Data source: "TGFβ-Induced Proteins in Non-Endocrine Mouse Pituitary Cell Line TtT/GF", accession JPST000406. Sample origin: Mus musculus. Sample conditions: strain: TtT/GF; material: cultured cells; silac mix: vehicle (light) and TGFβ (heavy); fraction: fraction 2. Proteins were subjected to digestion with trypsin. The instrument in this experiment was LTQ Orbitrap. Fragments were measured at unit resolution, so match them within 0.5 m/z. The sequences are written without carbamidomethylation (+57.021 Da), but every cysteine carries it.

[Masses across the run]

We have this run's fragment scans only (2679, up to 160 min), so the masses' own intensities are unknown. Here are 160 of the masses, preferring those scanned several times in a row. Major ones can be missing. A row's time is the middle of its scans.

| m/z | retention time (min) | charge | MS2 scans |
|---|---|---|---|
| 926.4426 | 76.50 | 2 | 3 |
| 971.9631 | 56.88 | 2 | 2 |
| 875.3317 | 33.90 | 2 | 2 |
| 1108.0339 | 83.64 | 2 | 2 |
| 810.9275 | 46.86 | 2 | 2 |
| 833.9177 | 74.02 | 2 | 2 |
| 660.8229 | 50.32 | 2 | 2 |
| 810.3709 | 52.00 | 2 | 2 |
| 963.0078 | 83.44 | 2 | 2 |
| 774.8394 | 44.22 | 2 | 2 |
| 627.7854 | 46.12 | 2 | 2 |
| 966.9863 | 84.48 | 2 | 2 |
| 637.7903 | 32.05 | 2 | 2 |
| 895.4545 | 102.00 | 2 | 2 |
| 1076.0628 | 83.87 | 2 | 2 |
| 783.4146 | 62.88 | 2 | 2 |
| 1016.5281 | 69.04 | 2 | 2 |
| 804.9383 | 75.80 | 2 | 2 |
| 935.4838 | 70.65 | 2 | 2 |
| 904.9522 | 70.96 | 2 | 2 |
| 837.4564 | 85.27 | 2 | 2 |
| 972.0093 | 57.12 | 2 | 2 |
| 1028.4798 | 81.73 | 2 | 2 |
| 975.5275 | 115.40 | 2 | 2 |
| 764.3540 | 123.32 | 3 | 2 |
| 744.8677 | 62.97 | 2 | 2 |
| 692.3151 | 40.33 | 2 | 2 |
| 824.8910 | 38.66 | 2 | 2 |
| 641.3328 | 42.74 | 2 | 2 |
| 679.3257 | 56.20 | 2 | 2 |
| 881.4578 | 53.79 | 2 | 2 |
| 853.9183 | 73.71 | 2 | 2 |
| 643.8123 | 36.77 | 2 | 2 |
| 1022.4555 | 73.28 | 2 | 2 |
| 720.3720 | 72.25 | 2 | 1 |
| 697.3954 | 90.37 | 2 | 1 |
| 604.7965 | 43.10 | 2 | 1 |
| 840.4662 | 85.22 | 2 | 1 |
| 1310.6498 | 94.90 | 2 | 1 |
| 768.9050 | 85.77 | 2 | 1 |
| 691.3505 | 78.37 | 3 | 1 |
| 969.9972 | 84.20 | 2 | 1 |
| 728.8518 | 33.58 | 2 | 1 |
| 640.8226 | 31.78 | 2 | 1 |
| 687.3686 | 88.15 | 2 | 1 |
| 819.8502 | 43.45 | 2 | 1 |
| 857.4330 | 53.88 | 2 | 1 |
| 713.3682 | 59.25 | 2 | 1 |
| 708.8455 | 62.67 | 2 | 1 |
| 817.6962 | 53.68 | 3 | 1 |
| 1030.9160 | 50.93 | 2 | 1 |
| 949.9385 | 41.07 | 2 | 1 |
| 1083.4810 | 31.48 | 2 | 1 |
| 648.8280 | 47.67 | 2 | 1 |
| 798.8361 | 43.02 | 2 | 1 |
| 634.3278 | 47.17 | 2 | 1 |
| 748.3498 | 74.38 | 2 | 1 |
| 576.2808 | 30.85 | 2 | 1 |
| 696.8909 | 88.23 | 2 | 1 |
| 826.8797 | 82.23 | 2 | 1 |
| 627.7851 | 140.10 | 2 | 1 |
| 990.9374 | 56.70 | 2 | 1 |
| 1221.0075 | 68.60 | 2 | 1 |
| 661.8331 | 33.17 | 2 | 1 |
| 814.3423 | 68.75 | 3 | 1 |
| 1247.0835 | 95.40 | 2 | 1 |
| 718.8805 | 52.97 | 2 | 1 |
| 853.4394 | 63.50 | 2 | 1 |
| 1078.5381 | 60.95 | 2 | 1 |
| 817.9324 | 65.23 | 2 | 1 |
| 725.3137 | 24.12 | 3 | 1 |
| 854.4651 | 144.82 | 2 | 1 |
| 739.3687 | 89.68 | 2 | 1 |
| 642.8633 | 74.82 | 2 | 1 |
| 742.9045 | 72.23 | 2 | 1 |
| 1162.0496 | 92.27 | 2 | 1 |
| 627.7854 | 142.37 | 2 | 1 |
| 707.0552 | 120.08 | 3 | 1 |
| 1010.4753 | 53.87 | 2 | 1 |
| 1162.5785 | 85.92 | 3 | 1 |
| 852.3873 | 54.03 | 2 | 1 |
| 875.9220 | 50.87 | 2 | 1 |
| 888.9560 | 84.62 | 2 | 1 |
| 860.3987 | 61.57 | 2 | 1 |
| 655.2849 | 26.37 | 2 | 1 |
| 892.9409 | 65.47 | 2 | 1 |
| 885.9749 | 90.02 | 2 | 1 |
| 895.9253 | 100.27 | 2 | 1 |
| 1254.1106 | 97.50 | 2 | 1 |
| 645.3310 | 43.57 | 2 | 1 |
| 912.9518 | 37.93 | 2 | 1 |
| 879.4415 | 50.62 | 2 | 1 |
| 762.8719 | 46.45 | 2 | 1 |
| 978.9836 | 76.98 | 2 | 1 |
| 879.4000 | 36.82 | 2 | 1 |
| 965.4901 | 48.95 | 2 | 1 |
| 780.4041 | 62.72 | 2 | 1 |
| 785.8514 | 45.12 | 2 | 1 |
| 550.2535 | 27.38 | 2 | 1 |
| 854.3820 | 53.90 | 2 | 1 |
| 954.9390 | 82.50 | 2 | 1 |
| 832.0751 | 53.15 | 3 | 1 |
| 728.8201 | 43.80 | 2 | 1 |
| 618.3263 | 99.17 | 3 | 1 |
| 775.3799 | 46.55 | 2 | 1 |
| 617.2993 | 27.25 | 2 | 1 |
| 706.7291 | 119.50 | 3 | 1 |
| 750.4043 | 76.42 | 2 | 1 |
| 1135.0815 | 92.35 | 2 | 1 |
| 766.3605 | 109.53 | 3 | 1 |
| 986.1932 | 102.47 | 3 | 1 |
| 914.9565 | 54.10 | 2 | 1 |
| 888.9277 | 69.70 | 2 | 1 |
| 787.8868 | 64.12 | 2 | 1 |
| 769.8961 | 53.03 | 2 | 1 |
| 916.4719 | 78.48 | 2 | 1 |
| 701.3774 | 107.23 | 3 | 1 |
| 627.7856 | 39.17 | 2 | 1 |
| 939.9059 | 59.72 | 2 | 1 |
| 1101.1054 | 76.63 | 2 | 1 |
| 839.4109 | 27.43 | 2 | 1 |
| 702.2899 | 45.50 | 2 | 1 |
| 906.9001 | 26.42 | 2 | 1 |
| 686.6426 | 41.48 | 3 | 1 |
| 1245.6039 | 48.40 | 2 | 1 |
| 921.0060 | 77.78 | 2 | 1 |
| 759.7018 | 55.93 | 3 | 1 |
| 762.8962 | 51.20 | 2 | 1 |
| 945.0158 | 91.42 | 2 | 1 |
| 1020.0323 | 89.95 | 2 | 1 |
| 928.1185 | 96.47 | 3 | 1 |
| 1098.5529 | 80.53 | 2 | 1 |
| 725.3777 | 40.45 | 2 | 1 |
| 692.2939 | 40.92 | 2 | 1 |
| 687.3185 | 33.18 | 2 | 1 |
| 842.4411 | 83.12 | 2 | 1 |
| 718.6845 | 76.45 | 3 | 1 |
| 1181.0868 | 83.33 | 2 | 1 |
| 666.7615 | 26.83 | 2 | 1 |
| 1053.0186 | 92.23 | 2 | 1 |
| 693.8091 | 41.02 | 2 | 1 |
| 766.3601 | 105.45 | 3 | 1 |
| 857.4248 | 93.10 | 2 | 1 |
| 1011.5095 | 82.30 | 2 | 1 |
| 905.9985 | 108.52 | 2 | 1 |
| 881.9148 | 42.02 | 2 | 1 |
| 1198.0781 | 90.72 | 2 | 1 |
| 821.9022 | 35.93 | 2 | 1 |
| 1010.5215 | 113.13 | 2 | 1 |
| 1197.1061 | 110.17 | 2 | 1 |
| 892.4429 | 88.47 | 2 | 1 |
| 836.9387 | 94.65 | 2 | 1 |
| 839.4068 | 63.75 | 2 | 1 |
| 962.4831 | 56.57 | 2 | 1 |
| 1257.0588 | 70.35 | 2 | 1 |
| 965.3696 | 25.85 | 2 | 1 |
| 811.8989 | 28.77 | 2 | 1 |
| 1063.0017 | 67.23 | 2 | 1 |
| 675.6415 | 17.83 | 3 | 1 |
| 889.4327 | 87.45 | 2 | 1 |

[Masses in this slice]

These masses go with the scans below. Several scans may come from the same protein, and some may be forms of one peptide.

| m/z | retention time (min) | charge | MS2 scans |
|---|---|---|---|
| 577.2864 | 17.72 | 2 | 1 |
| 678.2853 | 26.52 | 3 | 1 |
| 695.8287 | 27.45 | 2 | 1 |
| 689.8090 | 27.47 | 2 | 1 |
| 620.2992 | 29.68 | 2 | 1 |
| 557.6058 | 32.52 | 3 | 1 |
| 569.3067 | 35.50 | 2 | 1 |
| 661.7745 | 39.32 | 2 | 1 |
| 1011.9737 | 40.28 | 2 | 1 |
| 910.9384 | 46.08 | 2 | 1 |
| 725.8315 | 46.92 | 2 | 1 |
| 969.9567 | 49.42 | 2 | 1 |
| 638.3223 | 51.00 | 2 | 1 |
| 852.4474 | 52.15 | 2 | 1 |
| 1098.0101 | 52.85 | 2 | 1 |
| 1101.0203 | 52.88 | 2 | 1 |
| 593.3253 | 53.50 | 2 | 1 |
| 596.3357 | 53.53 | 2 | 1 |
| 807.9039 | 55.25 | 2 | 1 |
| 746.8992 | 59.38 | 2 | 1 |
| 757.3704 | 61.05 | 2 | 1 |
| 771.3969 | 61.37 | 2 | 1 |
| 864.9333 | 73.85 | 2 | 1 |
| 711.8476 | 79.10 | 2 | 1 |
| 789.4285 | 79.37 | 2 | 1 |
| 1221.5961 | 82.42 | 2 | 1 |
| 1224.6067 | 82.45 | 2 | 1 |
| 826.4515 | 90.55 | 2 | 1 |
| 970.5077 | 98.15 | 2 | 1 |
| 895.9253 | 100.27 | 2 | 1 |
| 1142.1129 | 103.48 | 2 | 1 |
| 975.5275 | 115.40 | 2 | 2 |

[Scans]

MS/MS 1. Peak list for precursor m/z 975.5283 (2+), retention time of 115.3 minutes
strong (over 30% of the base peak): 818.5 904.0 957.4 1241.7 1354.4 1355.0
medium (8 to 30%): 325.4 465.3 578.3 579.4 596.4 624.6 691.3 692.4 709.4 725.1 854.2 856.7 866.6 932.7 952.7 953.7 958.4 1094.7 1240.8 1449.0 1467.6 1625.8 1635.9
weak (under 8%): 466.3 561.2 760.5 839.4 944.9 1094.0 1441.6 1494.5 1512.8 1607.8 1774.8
Interpreted peaks: 325.4 [y3 +ATK[Label:13C(6)]]; 624.6 [y6 +DAI]; 866.6 [y8 +EI]; 1094.7 [y10 +ID]; 1241.7 [y11 +F]; 1354.4 [y12 +I]; 1467.6 [y13 +I]; 1635.9 [y15 +PA]; 818.5 [y15²⁺]; 854.2 [y16²⁺ +A]; 596.4 [b6]; 709.4 [b7 +I]; 856.7 [b8 +F]; 1441.6 [b13]; 1512.8 [b14 +A]; 1625.8 [b15 +I]; 465.3 [b5-H2O]; 578.3 [b6-H2O]; 691.3 [b7-H2O]; 692.4 [b7-NH3]; 839.4 [b8-NH3]; 952.7 [b9-NH3]; 1607.8 [b15-H2O]
Peptide call: ENAPAIIFIDEIDAIATK[Label:13C(6)]
Chance of being right: 99%
From: 26S proteasome regulatory subunit 6B (Psmc4, P54775)

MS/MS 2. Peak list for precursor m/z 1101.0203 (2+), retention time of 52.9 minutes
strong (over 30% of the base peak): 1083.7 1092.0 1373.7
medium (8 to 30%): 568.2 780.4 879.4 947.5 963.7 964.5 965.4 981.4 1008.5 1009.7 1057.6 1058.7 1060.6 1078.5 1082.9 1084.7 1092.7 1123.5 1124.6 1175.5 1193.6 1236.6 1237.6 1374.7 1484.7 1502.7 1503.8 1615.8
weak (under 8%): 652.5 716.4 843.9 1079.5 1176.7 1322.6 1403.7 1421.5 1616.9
Interpreted peaks: 652.5 [y5]; 780.4 [y6 +Q]; 879.4 [y7 +V]; 1008.5 [y8 +E]; 1123.5 [y9 +D]; 1236.6 [y10 +I]; 1373.7 [y11 +H]; 1502.7 [y12 +E]; 1615.8 [y13 +I]; 843.9 [y14²⁺ +A]; 965.4 [b8]; 1078.5 [b9 +I]; 1193.6 [b10 +D]; 1322.6 [b11 +E]; 1421.5 [b12 +V]; 1484.7 [y12-H2O]; 568.2 [b5-H2O]; 947.5 [b8-H2O]; 1060.6 [b9-H2O]; 1175.5 [b10-H2O]; 1403.7 [b12-H2O]; 1092.0 [precursor-H2O²⁺]; 1009.7 [y8 13C]; 1079.5 [b9 13C]; 1124.6 [y9 13C]; 1237.6 [y10 13C]; 1374.7 [y11 13C]; 1503.8 [y12 13C]; 1616.9 [y13 13C]
Peptide call: EQQEAIEHIDEVQNEIDR[Label:13C(6)]
Chance of being right: 99%
From: Protein SET (Set, Q9EQU5)

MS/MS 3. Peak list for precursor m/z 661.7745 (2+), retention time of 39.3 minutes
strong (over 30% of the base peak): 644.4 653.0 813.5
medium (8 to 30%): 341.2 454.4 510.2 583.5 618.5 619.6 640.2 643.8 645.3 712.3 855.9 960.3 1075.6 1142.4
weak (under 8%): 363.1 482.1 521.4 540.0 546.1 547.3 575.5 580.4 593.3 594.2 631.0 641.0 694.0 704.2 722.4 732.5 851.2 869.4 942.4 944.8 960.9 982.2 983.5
Interpreted peaks: 341.2 [y2 +CR[Label:13C(6)]]; 454.4 [y3 +I]; 583.5 [y4 +E]; 712.3 [y5 +E]; 813.5 [y6 +T]; 960.3 [y7 +F]; 1075.6 [y8 +D]; 363.1 [b3 +CSD]; 510.2 [b4 +F]; 869.4 [b7 +TEE]; 1142.4 [b9 +IC]; 942.4 [y7-H2O]; 593.3 [b5-H2O]; 722.4 [b6-H2O]; 851.2 [b7-H2O]; 653.0 [precursor-H2O²⁺]
Peptide call: CSDFTEEICR[Label:13C(6)]
Chance of being right: 99%
From: Isocitrate dehydrogenase [NAD] subunit alpha, mitochondrial (Idh3a, Q9D6R2)

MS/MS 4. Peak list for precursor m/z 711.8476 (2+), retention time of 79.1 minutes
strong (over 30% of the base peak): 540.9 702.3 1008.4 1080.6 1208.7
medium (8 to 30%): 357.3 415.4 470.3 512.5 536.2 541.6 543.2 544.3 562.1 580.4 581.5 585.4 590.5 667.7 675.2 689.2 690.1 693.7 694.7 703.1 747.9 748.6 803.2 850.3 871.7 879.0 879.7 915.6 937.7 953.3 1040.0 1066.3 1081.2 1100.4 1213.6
Interpreted peaks: 357.3 [y3 +FGK[Label:13C(6)]]; 470.3 [y4 +I]; 585.4 [y5 +D]; 748.6 [y6 +Y]; 879.7 [y7 +M]; 1008.4 [y8 +E]; 1208.7 [y10 +AE]; 415.4 [b4]; 675.2 [b6 +EM]; 953.3 [b8 +YD]; 1213.6 [b10 +IF]
Peptide call: ITAEEMYDIFGK[Label:13C(6)]
Chance of being right: 99%
From: Splicing factor 3B subunit 6 (Sf3b6, P59708)

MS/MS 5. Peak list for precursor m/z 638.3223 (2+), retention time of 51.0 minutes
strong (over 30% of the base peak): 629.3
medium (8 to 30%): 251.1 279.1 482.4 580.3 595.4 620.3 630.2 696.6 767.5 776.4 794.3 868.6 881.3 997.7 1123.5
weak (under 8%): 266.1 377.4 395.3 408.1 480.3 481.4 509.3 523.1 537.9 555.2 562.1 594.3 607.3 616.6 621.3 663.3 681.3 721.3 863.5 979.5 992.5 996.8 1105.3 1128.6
Interpreted peaks: 266.1 [y2 +IK[Label:13C(6)]]; 395.3 [y3 +E]; 482.4 [y4 +S]; 595.4 [y5 +L]; 696.6 [y6 +T]; 767.5 [y7 +A]; 868.6 [y8 +T]; 997.7 [y9 +E]; 279.1 [b2 +DY]; 408.1 [b3 +E]; 509.3 [b4 +T]; 580.3 [b5 +A]; 681.3 [b6 +T]; 794.3 [b7 +L]; 881.3 [b8 +S]; 1123.5 [b10 +EI]; 377.4 [y3-H2O]; 979.5 [y9-H2O]; 663.3 [b6-H2O]; 776.4 [b7-H2O]; 863.5 [b8-H2O]; 992.5 [b9-H2O]; 251.1 [a2]; 481.4 [a4]; 629.3 [precursor-H2O²⁺]
Peptide call: DYETATLSEIK[Label:13C(6)]
Chance of being right: 99%
From: Alpha-actinin-1 (Actn1, Q7TPR4)

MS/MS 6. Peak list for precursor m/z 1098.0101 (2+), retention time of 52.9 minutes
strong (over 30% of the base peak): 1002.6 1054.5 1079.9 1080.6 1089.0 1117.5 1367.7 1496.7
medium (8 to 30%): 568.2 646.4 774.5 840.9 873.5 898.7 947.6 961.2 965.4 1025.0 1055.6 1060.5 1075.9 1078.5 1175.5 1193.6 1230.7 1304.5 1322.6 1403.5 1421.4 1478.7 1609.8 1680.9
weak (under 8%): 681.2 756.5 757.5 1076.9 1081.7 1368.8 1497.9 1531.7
Relative to scan 2, this peptide measures about 6.02 Da lighter. Recurring here: that scan's b8, b9, b10 and b11. Moved by the same mass: that scan's y5 to 646.4, y6 to 774.5, y7 to 873.5, y8 to 1002.6, y9 to 1117.5.
Interpreted peaks: 646.4 [y5]; 774.5 [y6 +Q]; 873.5 [y7 +V]; 1002.6 [y8 +E]; 1117.5 [y9 +D]; 1230.7 [y10 +I]; 1367.7 [y11 +H]; 1496.7 [y12 +E]; 1609.8 [y13 +I]; 1680.9 [y14 +A]; 840.9 [y14²⁺]; 965.4 [b8]; 1078.5 [b9 +I]; 1193.6 [b10 +D]; 1322.6 [b11 +E]; 756.5 [y6-H2O]; 1478.7 [y12-H2O]; 568.2 [b5-H2O]; 681.2 [b6-H2O]; 947.6 [b8-H2O]; 1060.5 [b9-H2O]; 1175.5 [b10-H2O]; 1304.5 [b11-H2O]; 1403.5 [b12-H2O]; 1531.7 [b13-H2O]; 1089.0 [precursor-H2O²⁺]; 1368.8 [y11 13C]; 1497.9 [y12 13C]
Peptide call: EQQEAIEHIDEVQNEIDR
Chance of being right: 99%
From: Protein SET (Set, Q9EQU5)

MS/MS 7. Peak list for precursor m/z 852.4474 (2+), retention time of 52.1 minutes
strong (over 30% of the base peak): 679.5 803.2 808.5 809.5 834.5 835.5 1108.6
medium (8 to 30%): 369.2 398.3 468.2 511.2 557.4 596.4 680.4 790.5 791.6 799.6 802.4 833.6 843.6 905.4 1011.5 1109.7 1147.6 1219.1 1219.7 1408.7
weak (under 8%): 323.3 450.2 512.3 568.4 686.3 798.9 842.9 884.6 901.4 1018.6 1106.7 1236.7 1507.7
Interpreted peaks: 557.4 [y4]; 686.3 [y5 +E]; 799.6 [y6 +I]; 1011.5 [y8 +PD]; 1108.6 [y9 +P]; 1236.7 [y10 +Q]; 1408.7 [y12 +GD]; 1507.7 [y13 +V]; 803.2 [y14²⁺ +P]; 468.2 [b5]; 596.4 [b6 +Q]; 790.5 [b8 +PP]; 905.4 [b9 +D]; 1018.6 [b10 +I]; 1147.6 [b11 +E]; 1219.7 [y10-NH3]; 450.2 [b5-H2O]; 568.4 [a6]; 843.6 [precursor-H2O²⁺]; 791.6 [b8 13C]; 1109.7 [y9 13C]
Peptide call: VPVGDQPPDIEYQIK[Label:13C(6)]
Chance of being right: 99%
From: Dynamin-2 (Dnm2, P39054)

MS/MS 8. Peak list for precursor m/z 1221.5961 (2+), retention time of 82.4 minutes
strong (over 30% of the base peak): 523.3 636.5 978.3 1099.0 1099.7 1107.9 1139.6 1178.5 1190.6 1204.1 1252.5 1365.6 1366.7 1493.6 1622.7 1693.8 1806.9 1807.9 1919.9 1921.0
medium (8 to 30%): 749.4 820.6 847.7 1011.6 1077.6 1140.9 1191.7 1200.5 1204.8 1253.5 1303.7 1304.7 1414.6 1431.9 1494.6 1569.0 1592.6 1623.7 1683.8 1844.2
Interpreted peaks: 523.3 [y4]; 636.5 [y5 +I]; 749.4 [y6 +L]; 820.6 [y7 +A]; 1077.6 [y9 +QE]; 1190.6 [y10 +I]; 1303.7 [y11 +L]; 1431.9 [y12 +Q]; 1569.0 [y13 +H]; 1683.8 [y14 +D]; 1107.9 [y18²⁺]; 1011.6 [b8]; 1139.6 [b9 +Q]; 1252.5 [b10 +L]; 1365.6 [b11 +I]; 1493.6 [b12 +Q]; 1622.7 [b13 +E]; 1693.8 [b14 +A]; 847.7 [b14²⁺]; 1806.9 [b15 +L]; 1919.9 [b16 +I]; 1414.6 [y12-NH3]; 1191.7 [y10 13C]; 1253.5 [b10 13C]; 1304.7 [y11 13C]; 1366.7 [b11 13C]; 1494.6 [b12 13C]; 1623.7 [b13 13C]; 1807.9 [b15 13C]; 1921.0 [b16 13C]
Peptide call: IDQLECDHQLIQEALIFDNK
Chance of being right: 99%
From: Alpha-actinin-1 (Actn1, Q7TPR4)

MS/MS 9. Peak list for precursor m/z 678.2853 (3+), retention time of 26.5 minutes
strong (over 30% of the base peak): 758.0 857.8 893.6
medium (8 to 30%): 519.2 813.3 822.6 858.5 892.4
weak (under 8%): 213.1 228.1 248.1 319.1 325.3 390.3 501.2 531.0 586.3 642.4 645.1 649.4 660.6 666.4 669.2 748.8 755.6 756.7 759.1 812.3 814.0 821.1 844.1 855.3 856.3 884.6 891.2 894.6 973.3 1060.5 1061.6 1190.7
Interpreted peaks: 1060.5 [y10]; 531.0 [y10²⁺]; 645.1 [y12²⁺ +VE]; 758.0 [y14²⁺ +PE]; 822.6 [y15²⁺ +E]; 857.8 [y16²⁺ +A]; 893.6 [y17²⁺ +A]; 649.4 [y18³⁺ +C]; 248.1 [b2 +SC]; 319.1 [b3 +A]; 390.3 [b4 +A]; 519.2 [b5 +E]; 813.3 [y15-H2O²⁺]; 884.6 [y17-H2O²⁺]; 501.2 [b5-H2O]; 1061.6 [y10 13C]
Peptide call: SCAAEPEVEPEAHEGDGDK[Label:13C(6)]
Chance of being right: 90%
From: Hepatoma-derived growth factor (Hdgf, P51859)

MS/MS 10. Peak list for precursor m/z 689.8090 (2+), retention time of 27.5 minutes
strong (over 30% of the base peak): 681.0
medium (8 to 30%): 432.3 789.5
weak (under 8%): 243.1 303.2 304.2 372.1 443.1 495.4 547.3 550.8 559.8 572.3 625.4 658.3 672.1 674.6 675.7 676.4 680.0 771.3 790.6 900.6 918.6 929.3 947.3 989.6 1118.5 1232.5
Interpreted peaks: 303.2 [y2 +RK]; 432.3 [y3 +E]; 547.3 [y4 +D]; 676.4 [y5 +E]; 789.5 [y6 +L]; 918.6 [y7 +E]; 989.6 [y8 +A]; 495.4 [y8²⁺]; 1118.5 [y9 +E]; 559.8 [y9²⁺]; 625.4 [y10²⁺ +M]; 947.3 [b8]; 658.3 [y5-H2O]; 900.6 [y7-H2O]; 243.1 [b2-H2O]; 443.1 [b4-H2O]; 572.3 [b5-H2O]; 681.0 [precursor-H2O²⁺]; 790.6 [y6 13C]
Peptide call: EMEAELEDERK
Chance of being right: 99%
From: Myosin-9 (Myh9, Q8VDD5)

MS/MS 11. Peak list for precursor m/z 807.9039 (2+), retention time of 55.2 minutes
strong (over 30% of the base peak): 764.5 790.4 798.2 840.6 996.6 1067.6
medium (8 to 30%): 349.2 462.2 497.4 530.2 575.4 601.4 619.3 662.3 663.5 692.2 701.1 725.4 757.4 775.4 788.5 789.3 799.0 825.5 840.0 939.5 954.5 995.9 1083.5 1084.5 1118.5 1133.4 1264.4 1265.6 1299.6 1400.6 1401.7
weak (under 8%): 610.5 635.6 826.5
Interpreted peaks: 497.4 [y5]; 610.5 [y6 +L]; 725.4 [y7 +D]; 840.6 [y8 +D]; 939.5 [y9 +V]; 996.6 [y10 +G]; 1067.6 [y11 +A]; 619.3 [b6]; 775.4 [b8 +GV]; 1118.5 [b11 +DDL]; 530.2 [b5-H2O]; 601.4 [b6-H2O]; 757.4 [b8-H2O]
Peptide call: FASEIAGVDDLGTTGR[Label:13C(6)]
Chance of being right: 90%
From: NADH-ubiquinone oxidoreductase 75 kDa subunit, mitochondrial (Ndufs1, Q91VD9)

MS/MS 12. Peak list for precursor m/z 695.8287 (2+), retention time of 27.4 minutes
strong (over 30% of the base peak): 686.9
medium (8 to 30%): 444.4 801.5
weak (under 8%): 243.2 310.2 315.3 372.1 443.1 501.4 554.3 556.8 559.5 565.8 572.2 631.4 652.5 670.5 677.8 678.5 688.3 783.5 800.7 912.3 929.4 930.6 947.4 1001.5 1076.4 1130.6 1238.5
Relative to scan 10, the neutral mass is about 12.04 Da heavier. The peaks in common include scan 10's b8. Moved by the same mass: scan 10's y2 to 315.3, y3 to 444.4, y4 to 559.5, y6 to 801.5, y7 to 930.6.
Interpreted peaks: 315.3 [y2 +R[Label:13C(6)]K[Label:13C(6)]]; 444.4 [y3 +E]; 559.5 [y4 +D]; 801.5 [y6 +LE]; 930.6 [y7 +E]; 1001.5 [y8 +A]; 501.4 [y8²⁺]; 565.8 [y9²⁺ +E]; 631.4 [y10²⁺ +M]; 947.4 [b8]; 1076.4 [b9 +E]; 1238.5 [b10 +R[Label:13C(6)]]; 670.5 [y5-H2O]; 783.5 [y6-H2O]; 556.8 [y9-H2O²⁺]; 443.1 [b4-H2O]; 572.2 [b5-H2O]; 929.4 [b8-H2O]; 686.9 [precursor-H2O²⁺]
Peptide call: EMEAELEDER[Label:13C(6)]K[Label:13C(6)]
Chance of being right: 99%
From: Myosin-9 (Myh9, Q8VDD5)

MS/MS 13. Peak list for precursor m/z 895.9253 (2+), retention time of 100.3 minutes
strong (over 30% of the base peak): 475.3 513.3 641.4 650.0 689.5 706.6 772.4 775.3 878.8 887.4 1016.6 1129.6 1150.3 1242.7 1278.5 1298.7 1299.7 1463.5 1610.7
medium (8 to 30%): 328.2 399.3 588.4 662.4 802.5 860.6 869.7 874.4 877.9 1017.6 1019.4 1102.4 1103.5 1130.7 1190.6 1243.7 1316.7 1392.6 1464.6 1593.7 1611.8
Interpreted peaks: 328.2 [y2 +FR[Label:13C(6)]]; 399.3 [y3 +A]; 513.3 [y4 +N]; 641.4 [y5 +Q]; 772.4 [y6 +M]; 887.4 [y7 +D]; 1016.6 [y8 +E]; 1129.6 [y9 +L]; 1242.7 [y10 +L]; 860.6 [y14²⁺]; 662.4 [b6]; 775.3 [b7 +L]; 1019.4 [b9 +ED]; 1278.5 [b11 +MQ]; 1392.6 [b12 +N]; 1463.5 [b13 +A]; 1610.7 [b14 +F]; 1593.7 [b14-NH3]; 1017.6 [y8 13C]; 1130.7 [y9 13C]; 1243.7 [y10 13C]; 1464.6 [b13 13C]; 1611.8 [b14 13C]
Peptide call: ADYAQLLEDMQNAFR[Label:13C(6)]
Chance of being right: 99%
From: V-type proton ATPase catalytic subunit A (Atp6v1a, P50516)

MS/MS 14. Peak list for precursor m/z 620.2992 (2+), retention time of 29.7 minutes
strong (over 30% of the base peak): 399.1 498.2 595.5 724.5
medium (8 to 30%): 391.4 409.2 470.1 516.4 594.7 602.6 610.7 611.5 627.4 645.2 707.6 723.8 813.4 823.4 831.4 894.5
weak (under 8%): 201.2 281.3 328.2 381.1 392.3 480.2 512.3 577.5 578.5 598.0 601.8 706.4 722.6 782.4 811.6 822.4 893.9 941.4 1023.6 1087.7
Interpreted peaks: 281.3 [y2 +QK[Label:13C(6)]]; 409.2 [y3 +Q]; 595.5 [y4 +W]; 724.5 [y5 +E]; 823.4 [y6 +V]; 894.5 [y7 +A]; 1023.6 [y8 +E]; 512.3 [y8²⁺]; 516.4 [b5]; 645.2 [b6 +E]; 831.4 [b7 +W]; 1087.7 [b9 +QQ]; 391.4 [y3-H2O]; 577.5 [y4-H2O]; 578.5 [y4-NH3]; 706.4 [y5-H2O]; 328.2 [b3-H2O]; 399.1 [b4-H2O]; 498.2 [b5-H2O]; 627.4 [b6-H2O]; 813.4 [b7-H2O]; 941.4 [b8-H2O]; 611.5 [precursor-H2O²⁺]
Peptide call: ESEAVEWQQK[Label:13C(6)]
Chance of being right: 99%
From: Moesin (Msn, P26041)

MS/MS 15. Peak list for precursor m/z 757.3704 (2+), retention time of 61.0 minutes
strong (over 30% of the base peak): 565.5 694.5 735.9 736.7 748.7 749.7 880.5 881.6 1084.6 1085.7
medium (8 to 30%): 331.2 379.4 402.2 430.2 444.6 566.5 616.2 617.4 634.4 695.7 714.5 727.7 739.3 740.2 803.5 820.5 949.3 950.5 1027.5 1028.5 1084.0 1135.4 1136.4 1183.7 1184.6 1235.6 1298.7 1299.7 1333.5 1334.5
Interpreted peaks: 379.4 [y3 +VVR[Label:13C(6)]]; 565.5 [y5 +GE]; 694.5 [y6 +E]; 880.5 [y7 +W]; 1027.5 [y8 +F]; 1084.6 [y9 +G]; 1183.7 [y10 +V]; 1298.7 [y11 +D]; 331.2 [b3 +SQD]; 430.2 [b4 +V]; 634.4 [b6 +GF]; 820.5 [b7 +W]; 1135.4 [b10 +EGE]; 803.5 [b7-NH3]; 402.2 [a4]; 748.7 [precursor-H2O²⁺]; 566.5 [y5 13C]; 695.7 [y6 13C]; 881.6 [y7 13C]; 1028.5 [y8 13C]; 1085.7 [y9 13C]; 1184.6 [y10 13C]
Peptide call: SQDVGFWEGEVVR[Label:13C(6)]
Chance of being right: 99%
From: LIM domain and actin-binding protein 1 (Lima1, Q9ERG0)

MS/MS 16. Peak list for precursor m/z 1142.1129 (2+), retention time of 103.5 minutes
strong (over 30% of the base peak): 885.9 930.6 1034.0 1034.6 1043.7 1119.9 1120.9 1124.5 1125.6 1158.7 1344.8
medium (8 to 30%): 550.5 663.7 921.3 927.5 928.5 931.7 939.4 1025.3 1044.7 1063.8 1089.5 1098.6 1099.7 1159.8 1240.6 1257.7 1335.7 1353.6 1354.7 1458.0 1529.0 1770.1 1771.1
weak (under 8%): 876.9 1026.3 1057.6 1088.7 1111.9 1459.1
Interpreted peaks: 550.5 [y5]; 930.6 [y9]; 1043.7 [y10 +L]; 1158.7 [y11 +D]; 1257.7 [y12 +V]; 1344.8 [y13 +S]; 1458.0 [y14 +L]; 1529.0 [y15 +A]; 1770.1 [y18 +PGS]; 885.9 [y18²⁺]; 1034.0 [y21²⁺ +PEA]; 1098.6 [y22²⁺ +E]; 939.4 [b10]; 1240.6 [b13 +SVD]; 1353.6 [b14 +L]; 1025.3 [y21-H2O²⁺]; 1335.7 [b14-H2O]; 921.3 [y19²⁺ or b10-H2O]; 931.7 [y9 13C]; 1044.7 [y10 13C]; 1159.8 [y11 13C]; 1354.7 [b14 13C]; 1459.1 [y14 13C]; 1771.1 [y18 13C]
Peptide call: SEPEAPGSALSVDLPGLLGQLAR[Label:13C(6)]
Chance of being right: 99%
From: Extended synaptotagmin-2 (Esyt2, Q3TZZ7)

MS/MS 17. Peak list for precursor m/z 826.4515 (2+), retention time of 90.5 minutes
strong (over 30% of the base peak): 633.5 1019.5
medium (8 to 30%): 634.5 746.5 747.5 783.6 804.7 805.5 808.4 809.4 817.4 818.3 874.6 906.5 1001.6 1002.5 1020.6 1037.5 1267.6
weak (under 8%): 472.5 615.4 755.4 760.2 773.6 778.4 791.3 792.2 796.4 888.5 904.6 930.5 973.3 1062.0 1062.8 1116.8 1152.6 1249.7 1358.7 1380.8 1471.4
Interpreted peaks: 633.5 [y5]; 746.5 [y6 +L]; 874.6 [y7 +Q]; 1037.5 [y8 +Y]; 1152.6 [y9 +D]; 1267.6 [y10 +D]; 1380.8 [y11 +L]; 778.4 [b7]; 906.5 [b8 +Q]; 1019.5 [b9 +L]; 1116.8 [b10 +P]; 1358.7 [b12 +EI]; 1249.7 [y10-H2O]; 760.2 [b7-H2O]; 888.5 [b8-H2O]; 1001.6 [b9-H2O]; 472.5 [a5]; 817.4 [precursor-H2O²⁺]; 747.5 [y6 13C]; 1020.6 [b9 13C]
Peptide call: ASLLDDYQLPEILR[Label:13C(6)]
Chance of being right: 99%
From: ATP-dependent DNA/RNA helicase DHX36 (Dhx36, Q8VHK9)

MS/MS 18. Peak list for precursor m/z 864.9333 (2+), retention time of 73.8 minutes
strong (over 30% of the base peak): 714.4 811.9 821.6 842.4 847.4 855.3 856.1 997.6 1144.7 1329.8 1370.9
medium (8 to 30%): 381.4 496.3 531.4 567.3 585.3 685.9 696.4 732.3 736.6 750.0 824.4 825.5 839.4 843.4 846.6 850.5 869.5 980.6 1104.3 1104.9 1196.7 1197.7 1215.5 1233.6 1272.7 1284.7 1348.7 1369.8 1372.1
Interpreted peaks: 381.4 [y3 +SLR[Label:13C(6)]]; 869.5 [y7]; 997.6 [y8 +Q]; 1144.7 [y9 +F]; 1272.7 [y11 +GA]; 1329.8 [y12 +G]; 585.3 [b8]; 732.3 [b9 +F]; 1233.6 [b13]; 1348.7 [b14 +D]; 980.6 [y8-NH3]; 567.3 [b8-H2O]; 714.4 [b9-H2O]; 842.4 [b10-H2O]; 496.3 [y4 or b7-H2O]; 1215.5 [b13-H2O or y10]; 856.1 [precursor-H2O²⁺]
Peptide call: VGDGAGGAFQPYLDSLR[Label:13C(6)]
Chance of being right: 99%
From: Signal recognition particle receptor subunit beta (Srprb, P47758)

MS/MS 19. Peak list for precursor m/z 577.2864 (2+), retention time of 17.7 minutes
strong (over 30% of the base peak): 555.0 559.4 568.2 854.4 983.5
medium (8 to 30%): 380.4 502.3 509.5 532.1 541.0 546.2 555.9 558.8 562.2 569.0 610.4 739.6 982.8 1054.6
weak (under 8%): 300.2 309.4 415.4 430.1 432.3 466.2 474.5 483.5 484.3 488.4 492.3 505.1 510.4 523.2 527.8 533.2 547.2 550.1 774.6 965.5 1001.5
Interpreted peaks: 309.4 [y3 +GVK[Label:13C(6)]]; 380.4 [y4 +A]; 509.5 [y5 +E]; 610.4 [y6 +T]; 739.6 [y7 +E]; 854.4 [y8 +D]; 983.5 [y9 +E]; 1054.6 [y10 +A]; 527.8 [y10²⁺]; 300.2 [b3 +VAE]; 415.4 [b4 +D]; 1001.5 [b10]; 965.5 [y9-H2O]; 568.2 [precursor-H2O²⁺]
Peptide call: VAEDETEAGVK[Label:13C(6)]
Chance of being right: 99%
From: Amino acid transporter heavy chain SLC3A2 (Slc3a2, P10852)

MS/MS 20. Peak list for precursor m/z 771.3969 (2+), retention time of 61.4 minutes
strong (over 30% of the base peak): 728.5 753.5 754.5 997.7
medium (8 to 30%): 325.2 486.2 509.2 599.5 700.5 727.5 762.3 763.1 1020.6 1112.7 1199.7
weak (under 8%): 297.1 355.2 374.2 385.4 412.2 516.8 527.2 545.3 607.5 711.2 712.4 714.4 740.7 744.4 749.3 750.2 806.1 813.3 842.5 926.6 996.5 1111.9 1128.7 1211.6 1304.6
Interpreted peaks: 385.4 [y3 +FGR[Label:13C(6)]]; 486.2 [y4 +T]; 599.5 [y5 +I]; 700.5 [y6 +T]; 997.7 [y9 +PSL]; 1112.7 [y10 +D]; 1199.7 [y11 +S]; 545.3 [b5]; 842.5 [b8 +PSL]; 1304.6 [b12]; 325.2 [b3-H2O]; 412.2 [b4-H2O]; 527.2 [b5-H2O]; 926.6 [b9-NH3]; 762.3 [precursor-H2O²⁺]
Peptide call: ENVSDPSLTITFGR[Label:13C(6)]
Chance of being right: 99%
From: Lysosome-associated membrane glycoprotein 1 (Lamp1, P11438)

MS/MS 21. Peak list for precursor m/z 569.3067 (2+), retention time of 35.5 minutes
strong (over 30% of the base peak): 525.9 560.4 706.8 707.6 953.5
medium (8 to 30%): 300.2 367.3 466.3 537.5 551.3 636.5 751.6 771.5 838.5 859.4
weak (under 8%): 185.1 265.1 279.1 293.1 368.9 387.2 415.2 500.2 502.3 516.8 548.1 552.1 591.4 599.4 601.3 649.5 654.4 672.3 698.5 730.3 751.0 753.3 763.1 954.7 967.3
Interpreted peaks: 367.3 [y3 +TLK[Label:13C(6)]]; 466.3 [y4 +V]; 537.5 [y5 +A]; 636.5 [y6 +V]; 751.6 [y7 +D]; 838.5 [y8 +S]; 953.5 [y9 +D]; 525.9 [y10²⁺ +P]; 185.1 [b2 +SP]; 300.2 [b3 +D]; 387.2 [b4 +S]; 502.3 [b5 +D]; 601.3 [b6 +V]; 672.3 [b7 +A]; 771.5 [b8 +V]; 654.4 [b7-H2O]; 753.3 [b8-H2O]; 560.4 [precursor-H2O²⁺]; 954.7 [y9 13C]
Peptide call: SPDSDVAVTLK[Label:13C(6)]
Chance of being right: 99%
From: Eukaryotic translation initiation factor 5B (Eif5b, Q05D44)

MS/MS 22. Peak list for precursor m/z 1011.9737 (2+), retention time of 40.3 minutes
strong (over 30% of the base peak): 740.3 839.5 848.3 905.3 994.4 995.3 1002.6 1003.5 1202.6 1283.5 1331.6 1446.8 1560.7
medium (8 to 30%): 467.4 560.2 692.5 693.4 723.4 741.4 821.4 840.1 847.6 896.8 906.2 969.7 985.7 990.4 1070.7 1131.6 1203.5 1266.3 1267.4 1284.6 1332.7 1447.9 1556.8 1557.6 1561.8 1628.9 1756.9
Interpreted peaks: 467.4 [y4]; 740.3 [y6 +CI]; 839.5 [y7 +V]; 1002.6 [y8 +Y]; 1131.6 [y9 +E]; 1202.6 [y10 +A]; 1331.6 [y11 +E]; 1446.8 [y12 +D]; 1560.7 [y13 +N]; 848.3 [y14²⁺ +K[Label:13C(6)]]; 905.3 [y15²⁺ +D]; 692.5 [b6]; 821.4 [b7 +E]; 1283.5 [b11]; 1556.8 [b13 +CI]; 1756.9 [b15 +AE]; 723.4 [y6-NH3]; 560.2 [b5-NH3]; 693.4 [b6 13C]; 741.4 [y6 13C]; 1203.5 [y10 13C]; 1284.6 [b11 13C]; 1332.7 [y11 13C]; 1447.9 [y12 13C]; 1561.8 [y13 13C]
Peptide call: NVDK[Label:13C(6)]NDEAEYVCIAENK[Label:13C(6)]
Chance of being right: 99%
From: Neural cell adhesion molecule 1 (Ncam1, P13595)

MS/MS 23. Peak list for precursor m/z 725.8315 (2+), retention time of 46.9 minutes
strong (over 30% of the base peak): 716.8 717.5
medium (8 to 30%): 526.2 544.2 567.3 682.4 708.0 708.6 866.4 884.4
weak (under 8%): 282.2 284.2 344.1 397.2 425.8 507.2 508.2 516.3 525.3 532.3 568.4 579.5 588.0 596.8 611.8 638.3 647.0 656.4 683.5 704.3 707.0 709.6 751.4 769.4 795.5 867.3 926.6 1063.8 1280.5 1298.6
Interpreted peaks: 282.2 [y2 +EK[Label:13C(6)]]; 567.3 [y4 +WV]; 682.4 [y5 +D]; 795.5 [y6 +I]; 926.6 [y7 +M]; 532.3 [y8²⁺ +H]; 596.8 [y9²⁺ +E]; 525.3 [b4]; 656.4 [b5 +M]; 769.4 [b6 +I]; 884.4 [b7 +D]; 1298.6 [b10 +WVE]; 507.2 [b4-H2O]; 508.2 [b4-NH3]; 638.3 [b5-H2O]; 751.4 [b6-H2O]; 866.4 [b7-H2O]; 1280.5 [b10-H2O]; 716.8 [precursor-H2O²⁺]; 568.4 [y4 13C]; 683.5 [y5 13C]; 867.3 [b7-H2O 13C]
Peptide call: EEEHMIDWVEK[Label:13C(6)]
Chance of being right: 99%
From: ATP synthase peripheral stalk subunit b, mitochondrial (Atp5pb, Q9CQQ7)

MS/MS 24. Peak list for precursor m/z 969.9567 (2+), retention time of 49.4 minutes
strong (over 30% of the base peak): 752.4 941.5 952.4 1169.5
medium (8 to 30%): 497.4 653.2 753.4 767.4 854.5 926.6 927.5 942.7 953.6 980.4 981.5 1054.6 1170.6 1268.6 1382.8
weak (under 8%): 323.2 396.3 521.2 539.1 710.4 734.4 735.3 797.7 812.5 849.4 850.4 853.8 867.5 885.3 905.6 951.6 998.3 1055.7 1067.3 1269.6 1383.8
Interpreted peaks: 396.3 [y3 +GWK[Label:13C(6)]]; 497.4 [y4 +T]; 710.4 [y7 +GGV]; 767.4 [y8 +G]; 854.5 [y9 +S]; 941.5 [y10 +S]; 1054.6 [y11 +I]; 1169.5 [y12 +D]; 1382.8 [y14 +NV]; 905.6 [y18²⁺]; 885.3 [b8]; 998.3 [b9 +I]; 323.2 [b3-H2O]; 539.1 [b5-H2O]; 653.2 [b6-H2O]; 752.4 [b7-H2O]; 867.5 [b8-H2O]; 980.4 [b9-H2O]; 1268.6 [y13 or b13-H2O]; 753.4 [b7-H2O 13C]; 942.7 [y10 13C]; 981.5 [b9-H2O 13C]; 1055.7 [y11 13C]; 1170.6 [y12 13C]; 1383.8 [y14 13C]
Peptide call: EPNSENVDISSGGGVTGWK[Label:13C(6)]
Chance of being right: 99%
From: Ras-related protein Rab-10 (Rab10, P61027)

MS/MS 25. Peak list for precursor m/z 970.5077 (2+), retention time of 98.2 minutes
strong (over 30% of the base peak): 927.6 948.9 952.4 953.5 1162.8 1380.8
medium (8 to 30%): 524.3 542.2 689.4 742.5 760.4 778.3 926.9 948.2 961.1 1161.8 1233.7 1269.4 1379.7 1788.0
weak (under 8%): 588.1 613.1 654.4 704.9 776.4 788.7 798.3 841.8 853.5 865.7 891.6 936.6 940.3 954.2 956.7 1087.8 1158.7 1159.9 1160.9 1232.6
Interpreted peaks: 654.4 [y6]; 853.5 [y8 +QA]; 1162.8 [y11 +PVI]; 1233.7 [y12 +A]; 1380.8 [y13 +F]; 778.3 [b7]; 1087.8 [b10 +PVI]; 1788.0 [b17]; 524.3 [y10-H2O²⁺]; 542.2 [b5-H2O]; 689.4 [b6-H2O]; 760.4 [b7-H2O]; 956.7 [b9-H2O]
Peptide call: ETETVFAPVIQAGMEALK[Label:13C(6)]
Chance of being right: 90%
From: SEC24 homolog C, COPII coat complex component (Sec24c, G3X972)

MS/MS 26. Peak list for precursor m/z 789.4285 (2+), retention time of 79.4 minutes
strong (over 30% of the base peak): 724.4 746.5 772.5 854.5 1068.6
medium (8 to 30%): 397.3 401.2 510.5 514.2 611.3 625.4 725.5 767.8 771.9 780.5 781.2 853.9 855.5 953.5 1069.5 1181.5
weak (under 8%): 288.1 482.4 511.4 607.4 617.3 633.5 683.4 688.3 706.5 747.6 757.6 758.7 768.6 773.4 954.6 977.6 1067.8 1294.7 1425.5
Interpreted peaks: 757.6 [y6]; 854.5 [y7 +P]; 953.5 [y8 +V]; 1068.6 [y9 +D]; 1181.5 [y10 +L]; 1294.7 [y11 +L]; 683.4 [y12²⁺ +A]; 397.3 [b4]; 510.5 [b5 +L]; 625.4 [b6 +D]; 724.4 [b7 +V]; 1067.8 [b10 +PDM]; 607.4 [b6-H2O]; 706.5 [b7-H2O]; 482.4 [a5]; 780.5 [precursor-H2O²⁺]; 725.5 [b7 13C]; 855.5 [y7 13C]; 954.6 [y8 13C]; 1069.5 [y9 13C]
Peptide call: VLALLDVPDMTQEK[Label:13C(6)]
Chance of being right: 99%
From: Golgi-resident adenosine 3',5'-bisphosphate 3'-phosphatase (Bpnt2, Q80V26)

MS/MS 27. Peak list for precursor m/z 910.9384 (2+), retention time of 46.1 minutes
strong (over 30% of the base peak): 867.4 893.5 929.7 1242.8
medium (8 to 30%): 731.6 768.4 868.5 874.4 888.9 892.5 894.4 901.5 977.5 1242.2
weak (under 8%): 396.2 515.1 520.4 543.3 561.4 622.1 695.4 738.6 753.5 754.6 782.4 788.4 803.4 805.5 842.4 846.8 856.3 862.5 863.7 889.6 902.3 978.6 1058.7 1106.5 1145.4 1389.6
Interpreted peaks: 520.4 [y4]; 731.6 [y6 +PN]; 929.7 [y8 +PT]; 1058.7 [y9 +E]; 1242.8 [y11 +PS]; 622.1 [y11²⁺]; 695.4 [y12²⁺ +F]; 846.8 [y15²⁺ +QSS]; 892.5 [b8]; 561.4 [b5-H2O]; 874.4 [b8-H2O]
Peptide call: EQSSFPSEPTPNPELR[Label:13C(6)]
Chance of being right: 99%
From: Cdc42 effector protein 1 (Cdc42ep1, Q91W92)

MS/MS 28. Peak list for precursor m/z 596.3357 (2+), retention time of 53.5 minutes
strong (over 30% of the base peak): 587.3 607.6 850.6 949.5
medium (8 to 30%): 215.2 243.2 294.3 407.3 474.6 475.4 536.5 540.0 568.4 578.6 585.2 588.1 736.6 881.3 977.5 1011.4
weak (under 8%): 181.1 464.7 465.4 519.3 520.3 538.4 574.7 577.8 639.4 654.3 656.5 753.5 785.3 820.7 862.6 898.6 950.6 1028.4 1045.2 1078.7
Interpreted peaks: 181.1 [y1 +R[Label:13C(6)]]; 294.3 [y2 +L]; 407.3 [y3 +L]; 536.5 [y4 +E]; 607.6 [y5 +A]; 736.6 [y6 +E]; 850.6 [y7 +N]; 949.5 [y8 +V]; 1078.7 [y9 +E]; 540.0 [y9²⁺]; 243.2 [b2 +LE]; 585.2 [b5 +VNE]; 656.5 [b6 +A]; 785.3 [b7 +E]; 898.6 [b8 +L]; 1011.4 [b9 +L]; 519.3 [y4-NH3]; 568.4 [b5-NH3]; 639.4 [b6-NH3]; 881.3 [b8-NH3]; 215.2 [a2]; 587.3 [precursor-H2O²⁺]; 950.6 [y8 13C]
Peptide call: LEVNEAELLR[Label:13C(6)]
Chance of being right: 99%
From: Caveolae-associated protein 1 (Cavin1, O54724)

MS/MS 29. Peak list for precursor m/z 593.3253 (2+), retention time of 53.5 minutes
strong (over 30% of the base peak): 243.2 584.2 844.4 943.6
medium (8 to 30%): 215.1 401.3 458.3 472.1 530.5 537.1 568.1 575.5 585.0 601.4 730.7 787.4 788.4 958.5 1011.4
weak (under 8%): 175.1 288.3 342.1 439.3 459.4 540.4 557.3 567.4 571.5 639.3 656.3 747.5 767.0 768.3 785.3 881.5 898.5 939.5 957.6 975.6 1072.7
Against scan 28, the neutral mass is about 6.02 Da lighter. The peaks in common include that scan's b2, b6, b7, b8 and b9. Moved by the same mass: scan 28's y1 to 175.1, y2 to 288.3, y3 to 401.3, y4 to 530.5, y5 to 601.4.
Interpreted peaks: 175.1 [y1 +R]; 288.3 [y2 +L]; 401.3 [y3 +L]; 530.5 [y4 +E]; 601.4 [y5 +A]; 730.7 [y6 +E]; 844.4 [y7 +N]; 943.6 [y8 +V]; 1072.7 [y9 +E]; 537.1 [y9²⁺]; 243.2 [b2 +LE]; 342.1 [b3 +V]; 656.3 [b6 +NEA]; 785.3 [b7 +E]; 898.5 [b8 +L]; 1011.4 [b9 +L]; 439.3 [b4-NH3]; 567.4 [b5-H2O]; 568.1 [b5-NH3]; 639.3 [b6-NH3]; 768.3 [b7-NH3]; 881.5 [b8-NH3]; 215.1 [a2]; 557.3 [a5]; 584.2 [precursor-H2O²⁺]
Peptide call: LEVNEAELLR
Chance of being right: 99%
From: Caveolae-associated protein 1 (Cavin1, O54724)

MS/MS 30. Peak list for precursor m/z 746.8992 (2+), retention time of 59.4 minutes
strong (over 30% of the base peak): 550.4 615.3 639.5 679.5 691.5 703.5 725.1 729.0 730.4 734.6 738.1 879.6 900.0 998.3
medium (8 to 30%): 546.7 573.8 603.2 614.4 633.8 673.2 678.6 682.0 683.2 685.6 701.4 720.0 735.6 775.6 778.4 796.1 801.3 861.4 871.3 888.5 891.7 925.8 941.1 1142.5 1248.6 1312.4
Interpreted peaks: 550.4 [y5]; 679.5 [y6 +E]; 879.6 [y8 +SL]; 614.4 [b5]; 701.4 [b6 +S]; 775.6 [y7-NH3]; 738.1 [precursor-H2O²⁺]
Peptide call: ELEELSLEAQGIR[Label:13C(6)]
Chance of being right: 99%
From: Eukaryotic translation initiation factor 5B (Eif5b, Q05D44)

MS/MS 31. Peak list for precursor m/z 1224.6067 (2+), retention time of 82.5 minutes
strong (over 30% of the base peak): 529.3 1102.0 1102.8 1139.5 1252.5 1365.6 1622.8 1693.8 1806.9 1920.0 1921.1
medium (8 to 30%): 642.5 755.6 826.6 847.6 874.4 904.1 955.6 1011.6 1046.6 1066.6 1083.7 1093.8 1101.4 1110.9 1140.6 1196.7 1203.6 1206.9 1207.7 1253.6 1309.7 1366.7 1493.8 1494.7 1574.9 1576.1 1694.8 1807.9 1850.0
Against scan 8, the neutral mass is about 6.02 Da heavier. The peaks in common include scan 8's b10, b11, b12, b13, b14, b14²⁺, b15 and b16. Moved by the same mass: that scan's y4 to 529.3, y5 to 642.5, y6 to 755.6, y7 to 826.6, y9 to 1083.7.
Interpreted peaks: 529.3 [y4]; 642.5 [y5 +I]; 755.6 [y6 +L]; 826.6 [y7 +A]; 955.6 [y8 +E]; 1083.7 [y9 +Q]; 1196.7 [y10 +I]; 1309.7 [y11 +L]; 1574.9 [y13 +HQ]; 1850.0 [y15 +CD]; 1046.6 [y17²⁺ +LE]; 1110.9 [y18²⁺ +Q]; 874.4 [b7]; 1011.6 [b8 +H]; 1139.5 [b9 +Q]; 1252.5 [b10 +L]; 1365.6 [b11 +I]; 1493.8 [b12 +Q]; 1622.8 [b13 +E]; 1693.8 [b14 +A]; 847.6 [b14²⁺]; 1806.9 [b15 +L]; 904.1 [b15²⁺]; 1920.0 [b16 +I]; 1066.6 [y9-NH3]; 1140.6 [b9 13C]; 1253.6 [b10 13C]; 1366.7 [b11 13C]; 1494.7 [b12 13C]; 1576.1 [y13 13C]; 1694.8 [b14 13C]; 1807.9 [b15 13C]; 1921.1 [b16 13C]
Peptide call: IDQLECDHQLIQEALIFDNK[Label:13C(6)]
Chance of being right: 99%
From: Alpha-actinin-1 (Actn1, Q7TPR4)

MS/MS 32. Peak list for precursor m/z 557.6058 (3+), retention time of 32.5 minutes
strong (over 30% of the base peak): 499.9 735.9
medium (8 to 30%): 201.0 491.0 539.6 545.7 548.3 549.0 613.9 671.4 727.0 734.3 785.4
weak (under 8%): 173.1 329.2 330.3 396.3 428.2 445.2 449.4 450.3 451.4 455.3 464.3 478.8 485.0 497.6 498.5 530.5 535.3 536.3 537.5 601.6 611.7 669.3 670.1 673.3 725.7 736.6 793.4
Interpreted peaks: 464.3 [y4]; 601.6 [y5 +H]; 451.4 [y8²⁺ +NSV]; 499.9 [y9²⁺ +P]; 613.9 [y11²⁺ +ID]; 671.4 [y12²⁺ +D]; 735.9 [y13²⁺ +E]; 201.0 [b2 +AE]; 445.2 [b4 +ED]; 673.3 [b6 +ID]; 548.3 [y10-H2O²⁺]; 727.0 [y13-H2O²⁺]; 173.1 [a2]; 491.0 [y13³⁺ or y9-H2O²⁺]
Peptide call: AEEDIDPNSVHSVPR[Label:13C(6)]
Chance of being right: 99%
From: Fibulin-2 (Fbln2, P37889)

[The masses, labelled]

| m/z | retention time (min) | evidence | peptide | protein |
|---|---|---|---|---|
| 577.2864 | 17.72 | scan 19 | VAEDETEAGVK[Label:13C(6)] | Slc3a2 |
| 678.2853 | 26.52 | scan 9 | SCAAEPEVEPEAHEGDGDK[Label:13C(6)] | Hdgf |
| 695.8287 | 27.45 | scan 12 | EMEAELEDER[Label:13C(6)]K[Label:13C(6)] | Myh9 |
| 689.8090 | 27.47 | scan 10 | EMEAELEDERK | Myh9 |
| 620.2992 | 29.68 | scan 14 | ESEAVEWQQK[Label:13C(6)] | Msn |
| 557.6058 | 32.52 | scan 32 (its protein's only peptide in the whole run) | AEEDIDPNSVHSVPR[Label:13C(6)] | Fbln2 (rests on one peptide) |
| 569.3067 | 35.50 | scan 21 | SPDSDVAVTLK[Label:13C(6)] | Eif5b |
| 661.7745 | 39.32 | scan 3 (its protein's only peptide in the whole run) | CSDFTEEICR[Label:13C(6)] | Idh3a (rests on one peptide) |
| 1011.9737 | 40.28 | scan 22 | NVDK[Label:13C(6)]NDEAEYVCIAENK[Label:13C(6)] | Ncam1 |
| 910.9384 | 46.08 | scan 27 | EQSSFPSEPTPNPELR[Label:13C(6)] | Cdc42ep1 |
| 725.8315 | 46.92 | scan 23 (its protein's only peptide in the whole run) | EEEHMIDWVEK[Label:13C(6)] | Atp5pb (rests on one peptide) |
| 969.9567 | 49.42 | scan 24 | EPNSENVDISSGGGVTGWK[Label:13C(6)] | Rab10 |
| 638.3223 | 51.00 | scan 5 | DYETATLSEIK[Label:13C(6)] | Actn1 |
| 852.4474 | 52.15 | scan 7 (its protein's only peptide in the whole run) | VPVGDQPPDIEYQIK[Label:13C(6)] | Dnm2 (rests on one peptide) |
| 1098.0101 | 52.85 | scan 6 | EQQEAIEHIDEVQNEIDR | Set |
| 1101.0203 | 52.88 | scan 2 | EQQEAIEHIDEVQNEIDR[Label:13C(6)] | Set |
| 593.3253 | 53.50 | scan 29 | LEVNEAELLR | Cavin1 |
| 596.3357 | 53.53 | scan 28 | LEVNEAELLR[Label:13C(6)] | Cavin1 |
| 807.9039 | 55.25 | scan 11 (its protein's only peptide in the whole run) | FASEIAGVDDLGTTGR[Label:13C(6)] | Ndufs1 (rests on one peptide) |
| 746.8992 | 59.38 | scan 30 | ELEELSLEAQGIR[Label:13C(6)] | Eif5b |
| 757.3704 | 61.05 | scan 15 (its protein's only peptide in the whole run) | SQDVGFWEGEVVR[Label:13C(6)] | Lima1 (rests on one peptide) |
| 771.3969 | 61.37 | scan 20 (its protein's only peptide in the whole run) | ENVSDPSLTITFGR[Label:13C(6)] | Lamp1 (rests on one peptide) |
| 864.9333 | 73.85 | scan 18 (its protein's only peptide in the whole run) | VGDGAGGAFQPYLDSLR[Label:13C(6)] | Srprb (rests on one peptide) |
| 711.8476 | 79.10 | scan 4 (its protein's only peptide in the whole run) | ITAEEMYDIFGK[Label:13C(6)] | Sf3b6 (rests on one peptide) |
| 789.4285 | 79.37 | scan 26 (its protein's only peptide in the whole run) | VLALLDVPDMTQEK[Label:13C(6)] | Bpnt2 (rests on one peptide) |
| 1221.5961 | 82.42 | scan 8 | IDQLECDHQLIQEALIFDNK | Actn1 |
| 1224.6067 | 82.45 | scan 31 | IDQLECDHQLIQEALIFDNK[Label:13C(6)] | Actn1 |
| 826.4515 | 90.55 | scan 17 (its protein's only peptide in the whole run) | ASLLDDYQLPEILR[Label:13C(6)] | Dhx36 (rests on one peptide) |
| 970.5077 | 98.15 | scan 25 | ETETVFAPVIQAGMEALK[Label:13C(6)] | Sec24c |
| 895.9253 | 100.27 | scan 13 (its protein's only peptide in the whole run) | ADYAQLLEDMQNAFR[Label:13C(6)] | Atp6v1a (rests on one peptide) |
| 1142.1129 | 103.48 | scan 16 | SEPEAPGSALSVDLPGLLGQLAR[Label:13C(6)] | Esyt2 |
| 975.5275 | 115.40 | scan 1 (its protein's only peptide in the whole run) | ENAPAIIFIDEIDAIATK[Label:13C(6)] | Psmc4 (rests on one peptide) |

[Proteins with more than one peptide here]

- Scans 5, 8 and 31: 2 peptides of Alpha-actinin-1 (Actn1, Q7TPR4). These scans cover residues 421-431 and 685-704 of its 892 residues.
- Scans 21 and 30: 2 peptides of Eukaryotic translation initiation factor 5B (Eif5b, Q05D44). These scans cover residues 61-73 and 763-773 of its 1216 residues.